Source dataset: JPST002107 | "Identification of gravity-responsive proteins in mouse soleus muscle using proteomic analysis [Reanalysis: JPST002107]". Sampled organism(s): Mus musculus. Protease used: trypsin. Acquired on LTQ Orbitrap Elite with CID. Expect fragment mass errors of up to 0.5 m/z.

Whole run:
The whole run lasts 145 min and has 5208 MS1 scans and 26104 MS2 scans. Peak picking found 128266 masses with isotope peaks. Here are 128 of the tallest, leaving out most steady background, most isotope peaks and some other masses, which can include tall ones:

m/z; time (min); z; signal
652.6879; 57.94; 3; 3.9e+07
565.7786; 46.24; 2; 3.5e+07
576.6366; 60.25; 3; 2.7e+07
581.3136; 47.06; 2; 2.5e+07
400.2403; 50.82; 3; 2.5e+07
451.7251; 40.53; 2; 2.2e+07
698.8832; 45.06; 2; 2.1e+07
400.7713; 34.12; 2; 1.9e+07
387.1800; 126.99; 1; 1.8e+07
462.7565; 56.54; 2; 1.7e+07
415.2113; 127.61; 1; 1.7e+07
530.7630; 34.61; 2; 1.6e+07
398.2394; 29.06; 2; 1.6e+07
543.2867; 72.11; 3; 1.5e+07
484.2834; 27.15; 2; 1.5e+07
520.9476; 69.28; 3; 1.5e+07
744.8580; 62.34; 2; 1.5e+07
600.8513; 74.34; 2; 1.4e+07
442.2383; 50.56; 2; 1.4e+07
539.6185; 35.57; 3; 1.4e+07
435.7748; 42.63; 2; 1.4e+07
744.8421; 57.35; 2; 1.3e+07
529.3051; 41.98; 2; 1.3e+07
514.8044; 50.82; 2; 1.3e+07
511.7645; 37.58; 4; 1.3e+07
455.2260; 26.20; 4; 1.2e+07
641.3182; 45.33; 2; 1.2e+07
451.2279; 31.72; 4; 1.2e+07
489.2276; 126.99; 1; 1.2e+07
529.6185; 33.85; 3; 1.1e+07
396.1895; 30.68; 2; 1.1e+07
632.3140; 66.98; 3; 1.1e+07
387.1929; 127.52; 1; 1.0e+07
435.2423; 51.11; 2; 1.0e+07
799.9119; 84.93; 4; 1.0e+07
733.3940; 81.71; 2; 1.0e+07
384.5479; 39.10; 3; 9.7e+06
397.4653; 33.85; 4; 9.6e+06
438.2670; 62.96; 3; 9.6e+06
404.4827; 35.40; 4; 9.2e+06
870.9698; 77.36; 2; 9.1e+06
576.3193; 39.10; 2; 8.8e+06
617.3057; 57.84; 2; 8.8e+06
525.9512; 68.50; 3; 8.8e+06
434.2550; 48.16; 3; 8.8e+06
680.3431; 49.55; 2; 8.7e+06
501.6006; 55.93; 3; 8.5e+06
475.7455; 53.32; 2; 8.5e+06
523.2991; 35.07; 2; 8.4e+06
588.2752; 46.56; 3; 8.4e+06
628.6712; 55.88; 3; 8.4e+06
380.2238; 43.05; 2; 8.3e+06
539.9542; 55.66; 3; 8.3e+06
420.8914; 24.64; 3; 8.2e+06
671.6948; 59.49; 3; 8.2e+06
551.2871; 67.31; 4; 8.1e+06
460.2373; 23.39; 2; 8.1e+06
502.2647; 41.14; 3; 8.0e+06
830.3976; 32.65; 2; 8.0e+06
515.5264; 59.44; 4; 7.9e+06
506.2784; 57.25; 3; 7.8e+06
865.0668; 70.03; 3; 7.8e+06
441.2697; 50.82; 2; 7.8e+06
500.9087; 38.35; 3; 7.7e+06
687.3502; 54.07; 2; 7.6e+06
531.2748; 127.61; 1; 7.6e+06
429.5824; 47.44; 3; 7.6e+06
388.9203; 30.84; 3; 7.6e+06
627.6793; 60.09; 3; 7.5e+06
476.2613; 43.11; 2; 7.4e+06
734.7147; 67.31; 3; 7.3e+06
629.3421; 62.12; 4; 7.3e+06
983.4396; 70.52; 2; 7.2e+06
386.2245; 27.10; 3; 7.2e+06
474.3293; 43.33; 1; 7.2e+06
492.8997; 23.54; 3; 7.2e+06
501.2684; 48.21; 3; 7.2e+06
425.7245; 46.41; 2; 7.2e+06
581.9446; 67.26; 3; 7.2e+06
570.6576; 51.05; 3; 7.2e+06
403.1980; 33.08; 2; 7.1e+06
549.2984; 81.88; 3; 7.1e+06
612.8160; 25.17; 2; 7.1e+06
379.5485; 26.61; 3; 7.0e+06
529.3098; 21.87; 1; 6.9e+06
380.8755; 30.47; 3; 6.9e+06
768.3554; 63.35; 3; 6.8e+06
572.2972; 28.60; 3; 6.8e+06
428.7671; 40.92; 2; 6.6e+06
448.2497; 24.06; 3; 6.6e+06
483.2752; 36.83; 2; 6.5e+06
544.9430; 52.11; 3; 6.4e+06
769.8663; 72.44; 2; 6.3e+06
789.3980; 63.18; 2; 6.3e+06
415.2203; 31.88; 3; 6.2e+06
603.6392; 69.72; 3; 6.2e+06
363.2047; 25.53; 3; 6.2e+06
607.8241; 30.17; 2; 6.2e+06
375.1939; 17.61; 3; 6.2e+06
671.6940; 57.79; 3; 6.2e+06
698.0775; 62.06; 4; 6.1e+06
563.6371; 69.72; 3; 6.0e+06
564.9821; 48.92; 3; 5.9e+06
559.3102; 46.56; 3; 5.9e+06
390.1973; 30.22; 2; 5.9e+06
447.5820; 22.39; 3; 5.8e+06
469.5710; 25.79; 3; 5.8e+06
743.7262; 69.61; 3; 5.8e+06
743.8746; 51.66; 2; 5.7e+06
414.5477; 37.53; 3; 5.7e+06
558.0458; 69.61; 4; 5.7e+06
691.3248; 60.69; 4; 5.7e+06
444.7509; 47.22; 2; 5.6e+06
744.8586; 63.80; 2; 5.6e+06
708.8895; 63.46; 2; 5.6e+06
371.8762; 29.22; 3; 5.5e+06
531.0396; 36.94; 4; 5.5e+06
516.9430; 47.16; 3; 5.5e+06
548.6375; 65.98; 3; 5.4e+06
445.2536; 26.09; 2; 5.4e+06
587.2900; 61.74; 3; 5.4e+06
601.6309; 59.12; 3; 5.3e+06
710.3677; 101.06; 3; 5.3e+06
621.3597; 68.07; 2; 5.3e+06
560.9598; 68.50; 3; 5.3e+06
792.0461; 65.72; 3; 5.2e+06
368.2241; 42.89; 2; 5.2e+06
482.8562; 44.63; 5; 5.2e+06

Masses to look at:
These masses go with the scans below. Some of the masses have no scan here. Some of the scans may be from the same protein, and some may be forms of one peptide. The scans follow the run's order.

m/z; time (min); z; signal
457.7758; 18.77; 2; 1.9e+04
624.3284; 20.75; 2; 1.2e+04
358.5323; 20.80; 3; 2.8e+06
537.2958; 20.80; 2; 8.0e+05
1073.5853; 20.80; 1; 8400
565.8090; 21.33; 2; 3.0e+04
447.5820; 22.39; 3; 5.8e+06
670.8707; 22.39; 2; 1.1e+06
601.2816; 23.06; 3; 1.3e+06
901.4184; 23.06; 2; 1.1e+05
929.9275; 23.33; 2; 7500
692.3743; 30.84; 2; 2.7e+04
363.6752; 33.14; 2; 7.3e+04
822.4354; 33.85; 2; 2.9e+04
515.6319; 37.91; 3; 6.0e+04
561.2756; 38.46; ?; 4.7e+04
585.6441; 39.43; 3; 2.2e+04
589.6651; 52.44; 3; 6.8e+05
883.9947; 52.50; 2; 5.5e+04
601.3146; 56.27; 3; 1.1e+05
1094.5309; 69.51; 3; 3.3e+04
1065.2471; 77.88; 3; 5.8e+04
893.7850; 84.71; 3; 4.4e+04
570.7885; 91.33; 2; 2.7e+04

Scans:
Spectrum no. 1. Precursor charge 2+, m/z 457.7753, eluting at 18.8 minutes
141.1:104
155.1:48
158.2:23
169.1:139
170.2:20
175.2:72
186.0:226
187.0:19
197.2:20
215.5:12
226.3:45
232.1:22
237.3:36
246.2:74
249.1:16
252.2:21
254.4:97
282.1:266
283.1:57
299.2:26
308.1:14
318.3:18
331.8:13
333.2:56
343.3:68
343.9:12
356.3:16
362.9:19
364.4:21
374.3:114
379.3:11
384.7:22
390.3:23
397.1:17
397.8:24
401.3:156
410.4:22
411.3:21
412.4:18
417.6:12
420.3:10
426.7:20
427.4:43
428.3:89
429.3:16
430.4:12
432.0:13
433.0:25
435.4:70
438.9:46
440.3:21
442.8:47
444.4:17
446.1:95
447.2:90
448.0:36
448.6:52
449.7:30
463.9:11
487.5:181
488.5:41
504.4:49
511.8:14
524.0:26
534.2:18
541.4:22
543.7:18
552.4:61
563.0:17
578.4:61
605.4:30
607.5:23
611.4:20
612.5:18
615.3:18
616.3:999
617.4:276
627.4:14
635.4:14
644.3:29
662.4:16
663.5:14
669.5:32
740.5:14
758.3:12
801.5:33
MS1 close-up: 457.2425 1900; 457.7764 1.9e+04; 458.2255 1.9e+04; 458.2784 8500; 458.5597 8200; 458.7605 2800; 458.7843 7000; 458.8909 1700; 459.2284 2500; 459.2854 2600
Sequence: IK[+57.0215]ELQAR
Conf.: toss-up, 45%
Other contenders: LK[+57.0215]ELQAR (toss-up, 45%)
Source protein: Myosin-2 (Myh2, G3UW82) (or a close relative)
Peak labels under the best match: 616.3 -> y5, 617.4 -> y5+i, 282.1 -> b2-NH3, 487.5 -> y4, 401.3 -> y6²⁺, 374.3 -> y3, 428.3 -> b3, 246.2 -> y2, 175.2 -> y1, 488.5 -> y4+i, 801.5 -> y6, 669.5 -> b5, 299.2 -> b2, 158.2 -> y1-NH3, 410.4 -> b3-H2O, 541.4 -> b4, 429.3 -> b3+i

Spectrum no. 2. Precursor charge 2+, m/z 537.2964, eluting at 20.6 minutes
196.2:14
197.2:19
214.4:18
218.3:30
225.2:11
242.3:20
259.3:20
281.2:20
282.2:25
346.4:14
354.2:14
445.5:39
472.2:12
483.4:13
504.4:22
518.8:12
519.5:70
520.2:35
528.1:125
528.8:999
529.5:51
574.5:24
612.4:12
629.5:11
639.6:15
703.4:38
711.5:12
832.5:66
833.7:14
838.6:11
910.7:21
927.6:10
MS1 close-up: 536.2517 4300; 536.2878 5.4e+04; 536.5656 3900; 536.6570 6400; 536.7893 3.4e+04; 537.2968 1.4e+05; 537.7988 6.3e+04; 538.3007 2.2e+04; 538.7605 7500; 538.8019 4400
Sequence: QLEEEVKAK
Conf.: near certain, 99%
Source protein: Myosin-2 (Myh2, G3UW82) (or a close relative)
Peak labels: 528.8 -> prec-H2O²⁺, 832.5 -> y7, 445.5 -> y4, 703.4 -> y6, 218.3 -> y2, 574.5 -> y5, 910.7 -> b8-NH3, 242.3 -> b2

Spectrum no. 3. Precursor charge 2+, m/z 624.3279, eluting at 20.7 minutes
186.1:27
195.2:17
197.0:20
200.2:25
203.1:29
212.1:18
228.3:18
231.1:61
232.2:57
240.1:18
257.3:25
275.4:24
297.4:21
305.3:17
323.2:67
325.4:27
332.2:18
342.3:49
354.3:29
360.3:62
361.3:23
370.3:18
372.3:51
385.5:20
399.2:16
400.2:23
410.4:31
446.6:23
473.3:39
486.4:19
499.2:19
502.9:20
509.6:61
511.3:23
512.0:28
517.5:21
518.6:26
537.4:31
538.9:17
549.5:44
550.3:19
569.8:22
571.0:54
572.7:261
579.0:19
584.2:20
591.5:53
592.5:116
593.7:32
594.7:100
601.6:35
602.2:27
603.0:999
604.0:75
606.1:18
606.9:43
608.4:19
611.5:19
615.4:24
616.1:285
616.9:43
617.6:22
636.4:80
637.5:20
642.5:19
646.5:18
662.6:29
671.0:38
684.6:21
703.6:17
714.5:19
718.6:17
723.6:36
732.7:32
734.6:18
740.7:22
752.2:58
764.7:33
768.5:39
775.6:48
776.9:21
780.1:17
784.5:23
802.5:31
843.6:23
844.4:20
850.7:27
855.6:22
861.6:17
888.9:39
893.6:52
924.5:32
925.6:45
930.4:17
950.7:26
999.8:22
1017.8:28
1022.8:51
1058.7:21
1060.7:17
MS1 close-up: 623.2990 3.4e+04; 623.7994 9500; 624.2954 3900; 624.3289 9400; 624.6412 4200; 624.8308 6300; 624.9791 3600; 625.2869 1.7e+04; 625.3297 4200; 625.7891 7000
Sequence: TEELEEAKK[+43.0058]K
Conf.: toss-up, 55%
Other contenders: TEELEEAK[+43.0058]KK (long shot, 30%); TEELEEAKKK[+43.0058] (long shot, 5%)
Source protein: Myosin-2 (Myh2, G3UW82) (or a close relative)
Peak labels under the best match: 360.3 -> b3, 231.1 -> b2, 342.3 -> b3-H2O, 775.6 -> y6, 473.3 -> b4, 802.5 -> b7, 203.1 -> a2, 1017.8 -> y8, 784.5 -> b7-H2O, 446.6 -> y3, 517.5 -> y4

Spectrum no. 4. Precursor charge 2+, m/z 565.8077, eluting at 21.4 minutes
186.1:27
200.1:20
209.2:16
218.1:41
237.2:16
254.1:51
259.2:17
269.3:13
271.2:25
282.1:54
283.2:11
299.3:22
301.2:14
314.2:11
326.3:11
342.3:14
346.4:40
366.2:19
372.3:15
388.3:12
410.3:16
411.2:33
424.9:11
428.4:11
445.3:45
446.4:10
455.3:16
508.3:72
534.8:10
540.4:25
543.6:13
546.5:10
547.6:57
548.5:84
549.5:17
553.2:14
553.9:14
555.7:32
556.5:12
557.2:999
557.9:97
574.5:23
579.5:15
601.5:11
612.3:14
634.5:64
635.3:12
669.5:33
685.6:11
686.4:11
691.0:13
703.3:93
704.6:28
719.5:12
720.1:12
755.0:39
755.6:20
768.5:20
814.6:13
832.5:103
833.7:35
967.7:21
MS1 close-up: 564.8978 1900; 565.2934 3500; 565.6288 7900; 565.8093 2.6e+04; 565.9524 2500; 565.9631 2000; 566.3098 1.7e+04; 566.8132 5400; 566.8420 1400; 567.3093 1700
Against scan 2, this peptide measures about 57.02 Da heavier. Shared peaks include scan 2's y2, y4, y5, y6 and y7. Moved by the same mass: that scan's b2 to 299.3.
Sequence: [+57.0215]-QLEEEVKAK
Conf.: very likely, 85%
Other contenders: anything else (long shot, 15%)
Source protein: Myosin-2 (Myh2, G3UW82) (or a close relative)
Peak labels: 832.5 -> y7, 703.3 -> y6, 282.1 -> b2-NH3, 445.3 -> y4, 218.1 -> y2, 346.4 -> y3, 833.7 -> y7+i, 411.2 -> b3-NH3, 186.1 -> b1, 540.4 -> b4-NH3, 271.2 -> a2, 574.5 -> y5, 299.3 -> b2, 967.7 -> b8-NH3, 446.4 -> y4+i

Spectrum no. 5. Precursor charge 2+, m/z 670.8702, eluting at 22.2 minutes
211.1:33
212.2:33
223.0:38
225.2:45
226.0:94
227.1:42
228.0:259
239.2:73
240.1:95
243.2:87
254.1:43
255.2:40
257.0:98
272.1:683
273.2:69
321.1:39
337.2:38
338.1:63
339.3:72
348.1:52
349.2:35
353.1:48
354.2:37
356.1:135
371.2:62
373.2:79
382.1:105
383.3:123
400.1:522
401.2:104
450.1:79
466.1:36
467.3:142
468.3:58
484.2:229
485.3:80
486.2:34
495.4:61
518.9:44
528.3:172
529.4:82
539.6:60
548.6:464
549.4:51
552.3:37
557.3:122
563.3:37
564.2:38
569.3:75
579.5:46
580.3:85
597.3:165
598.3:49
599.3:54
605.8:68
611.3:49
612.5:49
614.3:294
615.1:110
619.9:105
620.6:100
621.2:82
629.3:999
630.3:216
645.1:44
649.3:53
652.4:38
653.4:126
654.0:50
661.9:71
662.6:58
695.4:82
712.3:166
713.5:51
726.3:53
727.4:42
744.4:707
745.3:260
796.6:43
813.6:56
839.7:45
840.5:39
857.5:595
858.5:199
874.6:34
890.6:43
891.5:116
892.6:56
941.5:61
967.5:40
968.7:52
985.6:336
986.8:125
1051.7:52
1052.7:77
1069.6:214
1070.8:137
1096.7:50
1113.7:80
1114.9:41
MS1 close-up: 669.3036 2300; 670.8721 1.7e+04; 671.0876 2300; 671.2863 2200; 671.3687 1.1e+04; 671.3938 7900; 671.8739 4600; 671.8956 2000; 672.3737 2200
Sequence: INQQLDTKQPR
Conf.: near certain, 99%
Source protein: Myosin-2 (Myh2, G3UW82) (or a close relative)
Peak labels: 629.3 -> y5, 744.4 -> y6, 272.1 -> y2, 857.5 -> y7, 400.1 -> y3, 985.6 -> y8, 614.3 -> y10²⁺, 745.3 -> y6+i, 228.0 -> b2, 484.2 -> b4, 630.3 -> y5+i, 1069.6 -> b9, 858.5 -> y7+i, 528.3 -> y4, 712.3 -> b6, 597.3 -> b5, 1070.8 -> b9+i, 356.1 -> b3, 986.8 -> y8+i, 383.3 -> y3-NH3, 557.3 -> y9²⁺, 382.1 -> y3-H2O, 401.2 -> y3+i, 580.3 -> b5-NH3, 529.4 -> y4+i, 485.3 -> b4+i, 569.3 -> a5, 338.1 -> b3-H2O, 941.5 -> b8, 726.3 -> y6-H2O, 713.5 -> b6+i, 598.3 -> b5+i, 611.3 -> y5-H2O, 967.5 -> y8-H2O, 466.1 -> b4-H2O, 211.1 -> b2-NH3

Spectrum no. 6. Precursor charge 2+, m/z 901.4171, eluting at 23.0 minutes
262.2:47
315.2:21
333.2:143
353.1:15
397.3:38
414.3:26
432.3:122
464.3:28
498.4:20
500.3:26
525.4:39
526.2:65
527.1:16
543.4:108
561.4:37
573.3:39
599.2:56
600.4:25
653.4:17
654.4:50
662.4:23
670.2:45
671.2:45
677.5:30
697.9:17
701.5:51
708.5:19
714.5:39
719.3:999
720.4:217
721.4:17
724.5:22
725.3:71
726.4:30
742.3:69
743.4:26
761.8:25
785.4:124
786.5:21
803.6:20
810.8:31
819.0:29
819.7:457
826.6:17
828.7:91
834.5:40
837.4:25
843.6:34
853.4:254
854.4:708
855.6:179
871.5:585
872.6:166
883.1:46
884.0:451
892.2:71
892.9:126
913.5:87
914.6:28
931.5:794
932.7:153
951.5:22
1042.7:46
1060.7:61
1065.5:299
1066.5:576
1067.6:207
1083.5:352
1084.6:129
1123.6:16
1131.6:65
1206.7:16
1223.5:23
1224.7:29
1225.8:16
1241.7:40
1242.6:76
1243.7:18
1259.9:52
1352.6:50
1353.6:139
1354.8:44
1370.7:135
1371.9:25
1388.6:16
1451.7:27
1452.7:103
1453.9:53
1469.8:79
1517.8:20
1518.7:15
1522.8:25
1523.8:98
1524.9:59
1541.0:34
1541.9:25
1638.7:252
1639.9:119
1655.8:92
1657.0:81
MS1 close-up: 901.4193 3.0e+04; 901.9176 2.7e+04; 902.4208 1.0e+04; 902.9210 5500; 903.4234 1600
Sequence: QREEQAEPDGTEVADK
Conf.: near certain, 99%
Source protein: Myosin-2 (Myh2, G3UW82) (or a close relative)
Peak labels: 719.3 -> y7, 931.5 -> y9, 854.4 -> b7-NH3, 871.5 -> b7, 1066.5 -> b9-NH3, 1083.5 -> b9, 1065.5 -> b9-H2O, 853.4 -> b7-H2O, 1638.7 -> b15-NH3, 720.4 -> y7+i, 1067.6 -> b9-NH3+i, 872.6 -> b7+i, 932.7 -> y9+i, 333.2 -> y3, 1353.6 -> b12-NH3, 1370.7 -> b12 or y13-H2O, 1084.6 -> b9+i, 432.3 -> y4, 543.4 -> b4 or y5-H2O, 1452.7 -> b13-NH3, 1523.8 -> b14-NH3, 1655.8 -> b15 or y15-H2O, 828.7 -> y15-H2O²⁺ or b15²⁺, 913.5 -> y9-H2O, 1469.8 -> b13, 1242.6 -> y12-NH3, 725.3 -> b6-NH3, 742.3 -> b6, 1131.6 -> y11, 1060.7 -> y10, 1524.9 -> b14-NH3+i, 701.5 -> y7-H2O, 1352.6 -> b12-H2O, 654.4 -> b5-NH3, 262.2 -> y2, 1354.8 -> b12-NH3+i, 834.5 -> y8, 525.4 -> b4-H2O, 714.5 -> a6, 397.3 -> b3-NH3, 561.4 -> y5, 843.6 -> a7, 726.4 -> b6-NH3+i, 1224.7 -> b11-NH3, 914.6 -> y9-H2O+i, 1451.7 -> b13-H2O, 743.4 -> b6+i, 1522.8 -> b14-H2O, 662.4 -> y6, 1223.5 -> b11-H2O, 724.5 -> b6-H2O, 951.5 -> b8-NH3, 315.2 -> y3-H2O, 1243.7 -> y12-NH3+i, 653.4 -> b5-H2O, 1225.8 -> b11-NH3+i

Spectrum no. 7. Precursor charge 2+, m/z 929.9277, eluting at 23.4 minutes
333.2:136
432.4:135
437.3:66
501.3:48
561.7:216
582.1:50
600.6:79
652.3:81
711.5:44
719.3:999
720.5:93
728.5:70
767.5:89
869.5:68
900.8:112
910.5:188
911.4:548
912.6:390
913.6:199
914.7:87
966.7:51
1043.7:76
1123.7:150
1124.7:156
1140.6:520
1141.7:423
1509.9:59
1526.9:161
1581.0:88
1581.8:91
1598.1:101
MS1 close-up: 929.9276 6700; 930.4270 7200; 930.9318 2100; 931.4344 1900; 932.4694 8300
Sequence: [+57.0215]-QREEQAEPDGTEVADK
Conf.: long shot, 25%
Other contenders: anything else (likely, 75%)
Source protein: Myosin-2 (Myh2, G3UW82) (or a close relative), if the peptide is right
Peak labels: 719.3 -> y7, 911.4 -> b7-NH3, 1140.6 -> b9, 1141.7 -> b9+i, 912.6 -> b7-NH3+i, 910.5 -> b7-H2O, 1526.9 -> b13, 1123.7 -> b9-NH3, 333.2 -> y3, 432.4 -> y4, 1598.1 -> b14, 720.5 -> y7+i, 600.6 -> b4, 1043.7 -> y10-NH3, 728.5 -> b5, 1509.9 -> b13-NH3, 711.5 -> b5-NH3

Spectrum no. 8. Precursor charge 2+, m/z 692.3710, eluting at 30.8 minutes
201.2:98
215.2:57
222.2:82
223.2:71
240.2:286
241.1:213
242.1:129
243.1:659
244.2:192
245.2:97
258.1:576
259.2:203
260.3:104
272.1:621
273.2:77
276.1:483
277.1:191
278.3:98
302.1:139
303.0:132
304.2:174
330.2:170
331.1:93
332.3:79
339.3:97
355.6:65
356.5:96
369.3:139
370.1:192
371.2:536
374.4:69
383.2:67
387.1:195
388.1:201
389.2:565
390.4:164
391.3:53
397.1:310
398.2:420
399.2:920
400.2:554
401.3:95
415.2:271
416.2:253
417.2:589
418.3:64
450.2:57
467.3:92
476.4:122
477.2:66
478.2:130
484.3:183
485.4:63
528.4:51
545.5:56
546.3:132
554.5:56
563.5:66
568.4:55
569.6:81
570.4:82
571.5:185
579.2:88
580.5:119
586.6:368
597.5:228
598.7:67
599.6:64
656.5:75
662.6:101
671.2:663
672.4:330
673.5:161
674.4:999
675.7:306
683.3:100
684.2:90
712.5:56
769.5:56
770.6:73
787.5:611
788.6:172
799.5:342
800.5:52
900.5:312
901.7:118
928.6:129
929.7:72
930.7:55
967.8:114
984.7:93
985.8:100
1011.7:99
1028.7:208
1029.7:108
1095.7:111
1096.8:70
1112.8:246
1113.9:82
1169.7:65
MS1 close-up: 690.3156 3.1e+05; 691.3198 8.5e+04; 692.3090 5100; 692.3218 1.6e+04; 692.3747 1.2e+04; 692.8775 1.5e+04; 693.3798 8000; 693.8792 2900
Compared with scan 5, this peptide measures about 43.00 Da heavier. The peaks in common include scan 5's b3, b4, b5, b6 and y2. Moved by the same mass: that scan's b8 to 984.7, b9 to 1112.8, y4 to 571.5, y6 to 787.5, y7 to 900.5.
Sequence: INQQLDTK[+43.0058]QPR
Conf.: very likely, 90%
Source protein: Myosin-2 (Myh2, G3UW82) (or a close relative)
Peak labels: 272.1 -> y2, 787.5 -> y6, 900.5 -> y7, 1112.8 -> b9, 597.5 -> b5, 1028.7 -> y8, 571.5 -> y4, 484.3 -> b4, 788.6 -> y6+i, 901.7 -> y7+i, 1029.7 -> y8+i, 683.3 -> prec-H2O²⁺, 339.3 -> b3-NH3, 356.5 -> b3, 984.7 -> b8, 467.3 -> b4-NH3, 1113.9 -> b9+i, 598.7 -> b5+i, 383.2 -> y3-NH3, 485.4 -> b4+i, 712.5 -> b6, 769.5 -> y6-H2O

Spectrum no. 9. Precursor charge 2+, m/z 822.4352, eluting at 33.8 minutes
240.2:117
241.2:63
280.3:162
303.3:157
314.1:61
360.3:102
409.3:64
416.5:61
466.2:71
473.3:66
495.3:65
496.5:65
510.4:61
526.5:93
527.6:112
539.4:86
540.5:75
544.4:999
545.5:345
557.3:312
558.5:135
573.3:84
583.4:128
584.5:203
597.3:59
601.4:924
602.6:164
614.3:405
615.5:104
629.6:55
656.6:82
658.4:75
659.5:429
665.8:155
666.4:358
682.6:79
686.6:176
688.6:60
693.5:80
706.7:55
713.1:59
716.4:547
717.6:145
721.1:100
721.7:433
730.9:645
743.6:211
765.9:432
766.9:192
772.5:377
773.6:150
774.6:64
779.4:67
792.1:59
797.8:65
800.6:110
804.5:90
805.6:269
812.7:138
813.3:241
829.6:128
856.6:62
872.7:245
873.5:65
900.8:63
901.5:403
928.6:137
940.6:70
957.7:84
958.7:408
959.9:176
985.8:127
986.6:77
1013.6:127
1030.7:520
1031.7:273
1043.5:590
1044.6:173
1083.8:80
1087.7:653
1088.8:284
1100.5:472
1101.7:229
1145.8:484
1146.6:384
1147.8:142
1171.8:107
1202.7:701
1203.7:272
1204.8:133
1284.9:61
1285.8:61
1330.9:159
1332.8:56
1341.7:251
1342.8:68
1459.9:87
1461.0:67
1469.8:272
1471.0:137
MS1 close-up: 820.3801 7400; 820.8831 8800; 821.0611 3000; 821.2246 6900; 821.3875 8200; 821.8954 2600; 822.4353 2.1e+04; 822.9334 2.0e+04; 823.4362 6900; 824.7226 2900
Sequence: IAEK[+57.0215]DEEIDQLKR
Conf.: long shot, 30%
Other contenders: IAEKDEEIDQLK[+57.0215]R (long shot, 25%); IAEKD[+57.0215]EEIDQLKR (long shot, 5%); anything else (toss-up, 40%)
Source protein: Myosin-2 (Myh2, G3UW82) (or a close relative), if the peptide is right
Peak labels under the best match: 544.4 -> y4, 1030.7 -> y8, 1145.8 -> y9, 1100.5 -> b9, 765.9 -> y12²⁺, 659.5 -> y5, 614.3 -> b5, 901.5 -> y7, 1146.6 -> y9+i, 772.5 -> y6, 545.5 -> y4+i, 1031.7 -> y8+i, 1469.8 -> b12, 1341.7 -> b11, 813.3 -> prec-H2O²⁺, 1330.9 -> y10, 303.3 -> y2, 773.6 -> y6+i, 1471.0 -> b12+i, 1013.6 -> y8-NH3, 615.5 -> b5+i, 573.3 -> y9²⁺, 1342.8 -> b11+i, 314.1 -> b3, 416.5 -> y3, 597.3 -> b5-NH3

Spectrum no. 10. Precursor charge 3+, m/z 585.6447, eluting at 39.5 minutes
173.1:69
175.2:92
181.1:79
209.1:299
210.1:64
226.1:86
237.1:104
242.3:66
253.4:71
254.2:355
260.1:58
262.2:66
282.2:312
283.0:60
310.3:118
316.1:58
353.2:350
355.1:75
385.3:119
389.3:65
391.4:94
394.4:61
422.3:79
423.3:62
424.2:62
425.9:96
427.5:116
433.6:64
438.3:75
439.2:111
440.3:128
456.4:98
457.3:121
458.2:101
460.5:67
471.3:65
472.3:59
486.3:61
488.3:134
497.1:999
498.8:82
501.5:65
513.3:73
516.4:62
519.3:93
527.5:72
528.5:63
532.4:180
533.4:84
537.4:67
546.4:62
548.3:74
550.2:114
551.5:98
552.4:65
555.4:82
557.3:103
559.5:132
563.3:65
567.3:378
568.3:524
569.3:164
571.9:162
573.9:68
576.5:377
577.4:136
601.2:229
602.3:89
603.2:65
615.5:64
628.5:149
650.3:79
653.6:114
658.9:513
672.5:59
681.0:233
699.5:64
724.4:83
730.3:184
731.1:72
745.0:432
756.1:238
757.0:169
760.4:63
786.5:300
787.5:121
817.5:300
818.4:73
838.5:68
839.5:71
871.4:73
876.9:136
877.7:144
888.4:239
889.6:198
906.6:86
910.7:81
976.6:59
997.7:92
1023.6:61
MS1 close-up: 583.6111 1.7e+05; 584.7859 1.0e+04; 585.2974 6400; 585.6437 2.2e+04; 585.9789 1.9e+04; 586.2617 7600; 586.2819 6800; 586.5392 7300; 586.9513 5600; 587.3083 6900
Sequence: unknown

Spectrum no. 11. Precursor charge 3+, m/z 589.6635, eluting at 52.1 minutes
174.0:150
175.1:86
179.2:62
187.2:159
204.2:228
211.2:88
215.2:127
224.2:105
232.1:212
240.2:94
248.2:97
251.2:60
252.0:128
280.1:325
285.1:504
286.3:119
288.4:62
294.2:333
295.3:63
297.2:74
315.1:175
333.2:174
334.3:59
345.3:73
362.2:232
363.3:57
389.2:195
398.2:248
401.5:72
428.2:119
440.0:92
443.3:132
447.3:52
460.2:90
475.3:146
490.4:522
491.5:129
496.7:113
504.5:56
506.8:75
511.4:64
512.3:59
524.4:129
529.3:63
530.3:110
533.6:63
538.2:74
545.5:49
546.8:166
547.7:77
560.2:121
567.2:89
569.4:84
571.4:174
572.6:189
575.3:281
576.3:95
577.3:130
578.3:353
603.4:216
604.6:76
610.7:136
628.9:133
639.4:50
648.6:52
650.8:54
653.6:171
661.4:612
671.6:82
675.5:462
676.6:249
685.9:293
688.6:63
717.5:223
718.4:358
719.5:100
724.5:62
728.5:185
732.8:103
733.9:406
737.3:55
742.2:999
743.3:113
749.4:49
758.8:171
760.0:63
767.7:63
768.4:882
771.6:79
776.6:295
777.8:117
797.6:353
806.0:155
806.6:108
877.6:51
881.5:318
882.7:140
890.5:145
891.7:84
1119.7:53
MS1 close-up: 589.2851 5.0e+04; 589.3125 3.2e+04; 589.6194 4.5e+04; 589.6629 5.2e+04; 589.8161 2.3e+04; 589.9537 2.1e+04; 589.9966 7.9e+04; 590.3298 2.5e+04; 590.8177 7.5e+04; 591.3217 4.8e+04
Sequence: [+57.0215]-VQLLHTQNTSLINTK
Conf.: very likely, 85%
Other contenders: anything else (long shot, 15%)
Source protein: Myosin-2 (Myh2, G3UW82) (or a close relative)
Peak labels: 742.2 -> y13²⁺, 285.1 -> b2, 675.5 -> y6, 685.9 -> y12²⁺, 676.6 -> y6+i, 398.2 -> b3, 362.2 -> y3, 546.8 -> b9²⁺, 806.0 -> y14²⁺, 475.3 -> y4, 890.5 -> y8, 628.9 -> y11²⁺, 248.2 -> y2, 891.7 -> y8+i, 511.4 -> b4, 363.3 -> y3+i, 1119.7 -> y10, 877.6 -> b7, 749.4 -> b6

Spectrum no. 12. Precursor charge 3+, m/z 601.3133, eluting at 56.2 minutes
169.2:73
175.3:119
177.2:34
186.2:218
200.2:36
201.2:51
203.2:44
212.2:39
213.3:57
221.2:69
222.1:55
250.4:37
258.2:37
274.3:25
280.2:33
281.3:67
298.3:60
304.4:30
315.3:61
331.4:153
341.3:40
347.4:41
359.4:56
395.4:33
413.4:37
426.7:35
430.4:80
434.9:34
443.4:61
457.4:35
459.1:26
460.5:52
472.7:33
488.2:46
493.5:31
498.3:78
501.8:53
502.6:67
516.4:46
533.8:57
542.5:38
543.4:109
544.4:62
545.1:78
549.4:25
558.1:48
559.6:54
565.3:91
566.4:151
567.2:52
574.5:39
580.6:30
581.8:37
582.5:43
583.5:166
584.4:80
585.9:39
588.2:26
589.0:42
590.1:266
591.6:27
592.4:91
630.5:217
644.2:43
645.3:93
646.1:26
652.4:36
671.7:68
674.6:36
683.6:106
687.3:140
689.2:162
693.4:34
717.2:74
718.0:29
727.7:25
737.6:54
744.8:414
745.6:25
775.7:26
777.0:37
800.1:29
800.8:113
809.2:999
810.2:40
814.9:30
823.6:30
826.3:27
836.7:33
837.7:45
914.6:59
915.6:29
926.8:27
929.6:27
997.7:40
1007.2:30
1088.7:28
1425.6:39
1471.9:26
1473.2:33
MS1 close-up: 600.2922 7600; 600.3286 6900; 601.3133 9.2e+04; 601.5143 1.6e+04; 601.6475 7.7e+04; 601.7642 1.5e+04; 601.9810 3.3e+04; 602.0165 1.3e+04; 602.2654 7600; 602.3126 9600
Sequence: GQEDLKEQLAMVERR
Conf.: near certain, 99%
Source protein: Myosin-2 (Myh2, G3UW82) (or a close relative)
Peak labels: 809.2 -> y13²⁺, 744.8 -> y12²⁺, 186.2 -> b2, 630.5 -> y10²⁺, 331.4 -> y2, 566.4 -> y9²⁺, 687.3 -> y11²⁺, 175.3 -> y1, 543.4 -> b5, 430.4 -> b4, 169.2 -> b2-NH3, 671.7 -> b6, 315.3 -> b3, 443.4 -> y3-NH3, 298.3 -> b3-NH3, 559.6 -> y4, 460.5 -> y3, 542.5 -> y4-NH3, 1471.9 -> b13

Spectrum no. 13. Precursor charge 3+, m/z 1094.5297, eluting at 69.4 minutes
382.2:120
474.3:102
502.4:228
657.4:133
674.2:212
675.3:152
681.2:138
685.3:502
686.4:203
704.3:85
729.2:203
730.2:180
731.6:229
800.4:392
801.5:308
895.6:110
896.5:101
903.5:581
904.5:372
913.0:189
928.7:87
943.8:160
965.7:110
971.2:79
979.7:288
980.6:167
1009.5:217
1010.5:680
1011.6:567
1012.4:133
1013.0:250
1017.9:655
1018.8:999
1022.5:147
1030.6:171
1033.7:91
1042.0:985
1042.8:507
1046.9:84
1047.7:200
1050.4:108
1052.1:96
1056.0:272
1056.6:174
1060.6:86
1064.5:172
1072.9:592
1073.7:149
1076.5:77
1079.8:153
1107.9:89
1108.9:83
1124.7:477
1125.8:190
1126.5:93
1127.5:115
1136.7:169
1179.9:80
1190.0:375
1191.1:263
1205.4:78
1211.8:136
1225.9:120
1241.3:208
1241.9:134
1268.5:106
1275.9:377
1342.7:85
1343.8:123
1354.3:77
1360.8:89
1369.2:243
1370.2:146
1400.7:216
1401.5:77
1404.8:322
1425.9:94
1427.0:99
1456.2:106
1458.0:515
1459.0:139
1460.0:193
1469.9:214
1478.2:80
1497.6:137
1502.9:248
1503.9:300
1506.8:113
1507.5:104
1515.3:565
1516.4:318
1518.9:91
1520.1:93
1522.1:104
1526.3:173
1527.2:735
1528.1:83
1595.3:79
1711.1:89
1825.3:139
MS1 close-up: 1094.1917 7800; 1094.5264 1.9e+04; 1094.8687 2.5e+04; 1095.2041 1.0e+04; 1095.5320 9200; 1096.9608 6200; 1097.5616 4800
Sequence: TKPFAWGDGN[+0.9840]HTLFHNPHVNPLPTGYEHP
Conf.: toss-up, 45%
Other contenders: TKPFAWGDGNHTLFHN[+0.9840]PHVNPLPTGYEHP (toss-up, 40%); anything else (long shot, 15%)
Source protein: Cytochrome c oxidase subunit 6A2, mitochondrial (Cox6a2, P43023)
Peak labels under the best match: 1527.2 -> y27²⁺, 1010.5 -> y9, 903.5 -> b8, 1515.3 -> b27²⁺, 1458.0 -> y13, 1124.7 -> y10, 800.4 -> y7, 1275.9 -> y23²⁺, 1190.0 -> y21²⁺, 904.5 -> b8+i, 1404.8 -> y25²⁺, 1369.2 -> y24²⁺ or b25²⁺, 731.6 -> b6, 1125.8 -> y10+i, 913.0 -> b16²⁺, 1136.7 -> b20²⁺, 1079.8 -> b19²⁺, 1459.0 -> y13+i, 1241.9 -> b22²⁺, 657.4 -> b12²⁺ or y17³⁺, 382.2 -> y3, 474.3 -> b4, 928.7 -> y16²⁺, 1342.7 -> y12-H2O, 1478.2 -> y26²⁺

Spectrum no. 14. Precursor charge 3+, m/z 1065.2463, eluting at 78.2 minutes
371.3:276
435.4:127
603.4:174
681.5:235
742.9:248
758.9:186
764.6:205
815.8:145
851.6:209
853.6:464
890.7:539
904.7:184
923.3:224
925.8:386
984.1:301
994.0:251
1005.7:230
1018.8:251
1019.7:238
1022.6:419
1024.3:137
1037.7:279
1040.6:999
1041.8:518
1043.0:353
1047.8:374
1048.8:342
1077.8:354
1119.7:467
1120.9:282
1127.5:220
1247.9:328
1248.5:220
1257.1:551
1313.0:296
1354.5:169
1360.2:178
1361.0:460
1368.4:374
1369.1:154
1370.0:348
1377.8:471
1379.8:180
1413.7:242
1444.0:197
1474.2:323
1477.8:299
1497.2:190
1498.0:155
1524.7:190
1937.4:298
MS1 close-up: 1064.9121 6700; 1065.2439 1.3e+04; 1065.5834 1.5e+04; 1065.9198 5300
Sequence: KIAEQELLDASER[+0.9840]VQLLHTQNTSLINTK
Conf.: toss-up, 50%
Other contenders: KIAEQELLDASERVQ[+0.9840]LLHTQNTSLINTK (long shot, 20%); KIAEQELLDASERVQLLHTQNTSLINTK via the M+1 peak (long shot, 10%); anything else (long shot, 20%)
Source protein: Myosin-2 (Myh2, G3UW82) (or a close relative), if the peptide is right
Peak labels under the best match: 1040.6 -> b9, 1257.1 -> y11, 890.7 -> y8, 1041.8 -> b9+i, 1119.7 -> y10, 925.8 -> b8, 1077.8 -> y19²⁺, 1370.0 -> y12, 1474.2 -> b26²⁺, 1313.0 -> y23²⁺, 1120.9 -> y10+i, 1018.8 -> y9, 742.9 -> b13²⁺, 681.5 -> b6-H2O, 1248.5 -> y22²⁺, 1524.7 -> b27²⁺ or y27-H2O²⁺, 1360.2 -> b24²⁺

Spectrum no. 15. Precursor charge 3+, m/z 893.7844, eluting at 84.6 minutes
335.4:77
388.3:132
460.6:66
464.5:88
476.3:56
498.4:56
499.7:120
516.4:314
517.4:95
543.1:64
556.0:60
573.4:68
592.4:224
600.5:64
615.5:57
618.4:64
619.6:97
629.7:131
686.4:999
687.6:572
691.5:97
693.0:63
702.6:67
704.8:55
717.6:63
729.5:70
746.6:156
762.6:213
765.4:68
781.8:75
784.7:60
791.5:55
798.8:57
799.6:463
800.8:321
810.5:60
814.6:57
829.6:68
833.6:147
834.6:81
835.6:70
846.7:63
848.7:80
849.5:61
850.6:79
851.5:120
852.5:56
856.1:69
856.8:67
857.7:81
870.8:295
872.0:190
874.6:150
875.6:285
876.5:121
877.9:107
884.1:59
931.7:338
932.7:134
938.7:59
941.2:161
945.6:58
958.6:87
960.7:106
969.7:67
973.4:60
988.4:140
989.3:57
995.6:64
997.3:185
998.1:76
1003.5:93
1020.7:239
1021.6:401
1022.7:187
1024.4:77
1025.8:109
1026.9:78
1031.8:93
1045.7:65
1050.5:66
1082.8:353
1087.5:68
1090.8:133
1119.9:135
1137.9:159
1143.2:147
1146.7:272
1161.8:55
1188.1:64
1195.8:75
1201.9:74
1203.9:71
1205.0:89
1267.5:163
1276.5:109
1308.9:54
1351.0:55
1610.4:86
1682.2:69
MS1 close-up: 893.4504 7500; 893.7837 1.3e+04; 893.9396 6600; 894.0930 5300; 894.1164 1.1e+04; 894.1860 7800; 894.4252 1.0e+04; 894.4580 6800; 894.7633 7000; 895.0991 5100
Sequence: EFEMSNLQ[+0.9840]SKIEDEQAIGIQLQK
Conf.: toss-up, 55%
Other contenders: EFEMSN[+0.9840]LQSKIEDEQAIGIQLQK (long shot, 30%); anything else (long shot, 15%)
Source protein: Myosin-2 (Myh2, G3UW82)
Peak labels under the best match: 686.4 -> y6 or y12²⁺, 799.6 -> y7, 1082.8 -> b19²⁺, 516.4 -> y4, 870.8 -> y8, 1146.7 -> b20²⁺, 872.0 -> y8+i, 1267.5 -> b22²⁺ or y22-NH3²⁺, 941.2 -> b16²⁺, 1137.9 -> y20²⁺ or b20-H2O²⁺, 388.3 -> y3, 629.7 -> y5, 851.5 -> b7, 1025.8 -> b18²⁺, 517.4 -> y4+i, 850.6 -> y15²⁺, 1050.5 -> b9-NH3, 498.4 -> y4-H2O

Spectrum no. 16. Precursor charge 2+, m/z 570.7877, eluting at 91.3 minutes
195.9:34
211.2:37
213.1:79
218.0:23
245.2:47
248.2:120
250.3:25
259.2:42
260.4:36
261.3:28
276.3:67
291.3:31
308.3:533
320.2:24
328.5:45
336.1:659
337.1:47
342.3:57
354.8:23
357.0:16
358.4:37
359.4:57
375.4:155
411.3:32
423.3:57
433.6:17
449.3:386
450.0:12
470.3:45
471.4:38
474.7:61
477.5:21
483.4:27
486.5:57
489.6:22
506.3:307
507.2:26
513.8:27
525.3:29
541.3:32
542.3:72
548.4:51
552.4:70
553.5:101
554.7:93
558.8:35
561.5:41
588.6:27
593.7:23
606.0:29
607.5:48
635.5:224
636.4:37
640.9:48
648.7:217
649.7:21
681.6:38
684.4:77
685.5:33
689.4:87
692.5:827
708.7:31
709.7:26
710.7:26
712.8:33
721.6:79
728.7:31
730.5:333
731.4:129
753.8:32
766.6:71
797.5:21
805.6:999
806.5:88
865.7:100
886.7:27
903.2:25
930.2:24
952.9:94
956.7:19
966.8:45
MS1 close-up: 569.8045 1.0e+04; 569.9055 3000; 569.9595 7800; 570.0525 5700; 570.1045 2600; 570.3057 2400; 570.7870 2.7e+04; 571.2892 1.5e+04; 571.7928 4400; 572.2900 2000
Sequence: [+57.0215]-MFLWMVTR
Conf.: very likely, 85%
Other contenders: anything else (long shot, 15%)
Source protein: Myosin-2 (Myh2, G3UW82) (or a close relative)
Peak labels: 805.6 -> y6, 692.5 -> y5, 336.1 -> b2, 308.3 -> a2, 449.3 -> b3, 506.3 -> y4, 635.5 -> b4, 375.4 -> y3, 865.7 -> b6, 952.9 -> y7, 806.5 -> y6+i, 766.6 -> b5, 276.3 -> y2, 259.2 -> y2-NH3, 636.4 -> b4+i, 507.2 -> y4+i

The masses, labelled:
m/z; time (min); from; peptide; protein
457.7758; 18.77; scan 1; IK[+57.0215]ELQAR (I or L uncertain); Myh2 (or a close relative)
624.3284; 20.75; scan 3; TEELEEAKK[+43.0058]K (site uncertain); Myh2 (or a close relative)
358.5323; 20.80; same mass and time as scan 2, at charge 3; QLEEEVKAK; Myh2 (or a close relative)
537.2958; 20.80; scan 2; QLEEEVKAK; Myh2 (or a close relative)
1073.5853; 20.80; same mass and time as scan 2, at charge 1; QLEEEVKAK; Myh2 (or a close relative)
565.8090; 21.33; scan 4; [+57.0215]-QLEEEVKAK; Myh2 (or a close relative)
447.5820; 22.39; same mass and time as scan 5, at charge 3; INQQLDTKQPR; Myh2 (or a close relative)
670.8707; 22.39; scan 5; INQQLDTKQPR; Myh2 (or a close relative)
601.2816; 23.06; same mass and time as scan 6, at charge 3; QREEQAEPDGTEVADK; Myh2 (or a close relative)
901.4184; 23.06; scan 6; QREEQAEPDGTEVADK; Myh2 (or a close relative)
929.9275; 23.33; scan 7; [+57.0215]-QREEQAEPDGTEVADK (only a guess); Myh2 (or a close relative), if the peptide is right
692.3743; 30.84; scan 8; INQQLDTK[+43.0058]QPR; Myh2 (or a close relative)
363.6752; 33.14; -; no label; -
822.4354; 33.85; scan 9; IAEK[+57.0215]DEEIDQLKR (only a guess); Myh2 (or a close relative), if the peptide is right
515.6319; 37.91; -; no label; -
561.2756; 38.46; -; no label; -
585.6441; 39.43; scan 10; no label; -
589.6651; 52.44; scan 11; [+57.0215]-VQLLHTQNTSLINTK; Myh2 (or a close relative)
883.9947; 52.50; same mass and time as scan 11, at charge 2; [+57.0215]-VQLLHTQNTSLINTK; Myh2 (or a close relative)
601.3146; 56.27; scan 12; GQEDLKEQLAMVERR; Myh2 (or a close relative)
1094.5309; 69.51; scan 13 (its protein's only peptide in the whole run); TKPFAWGDGN[+0.9840]HTLFHNPHVNPLPTGYEHP (site uncertain); Cox6a2 (rests on one peptide)
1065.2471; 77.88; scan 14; KIAEQELLDASER[+0.9840]VQLLHTQNTSLINTK (uncertain); Myh2 (or a close relative), if the peptide is right
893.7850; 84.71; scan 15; EFEMSNLQ[+0.9840]SKIEDEQAIGIQLQK (site uncertain); Myh2
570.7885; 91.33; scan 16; [+57.0215]-MFLWMVTR; Myh2 (or a close relative)

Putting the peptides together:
- Scans 1, 2, 3, 4, 5, 6, 8, 11, 12, 15 and 16: 9 peptides of Myosin-2 (Myh2, G3UW82). These scans cover residues 371-386, 438-456, 1091-1113, 1115-1121, 1325-1333, 1390-1399, 1670-1684 and 1720-1734 of its 1942 residues. 8 of the peptides could also come from a close relative. Scans 7, 9 and 14 may belong here too.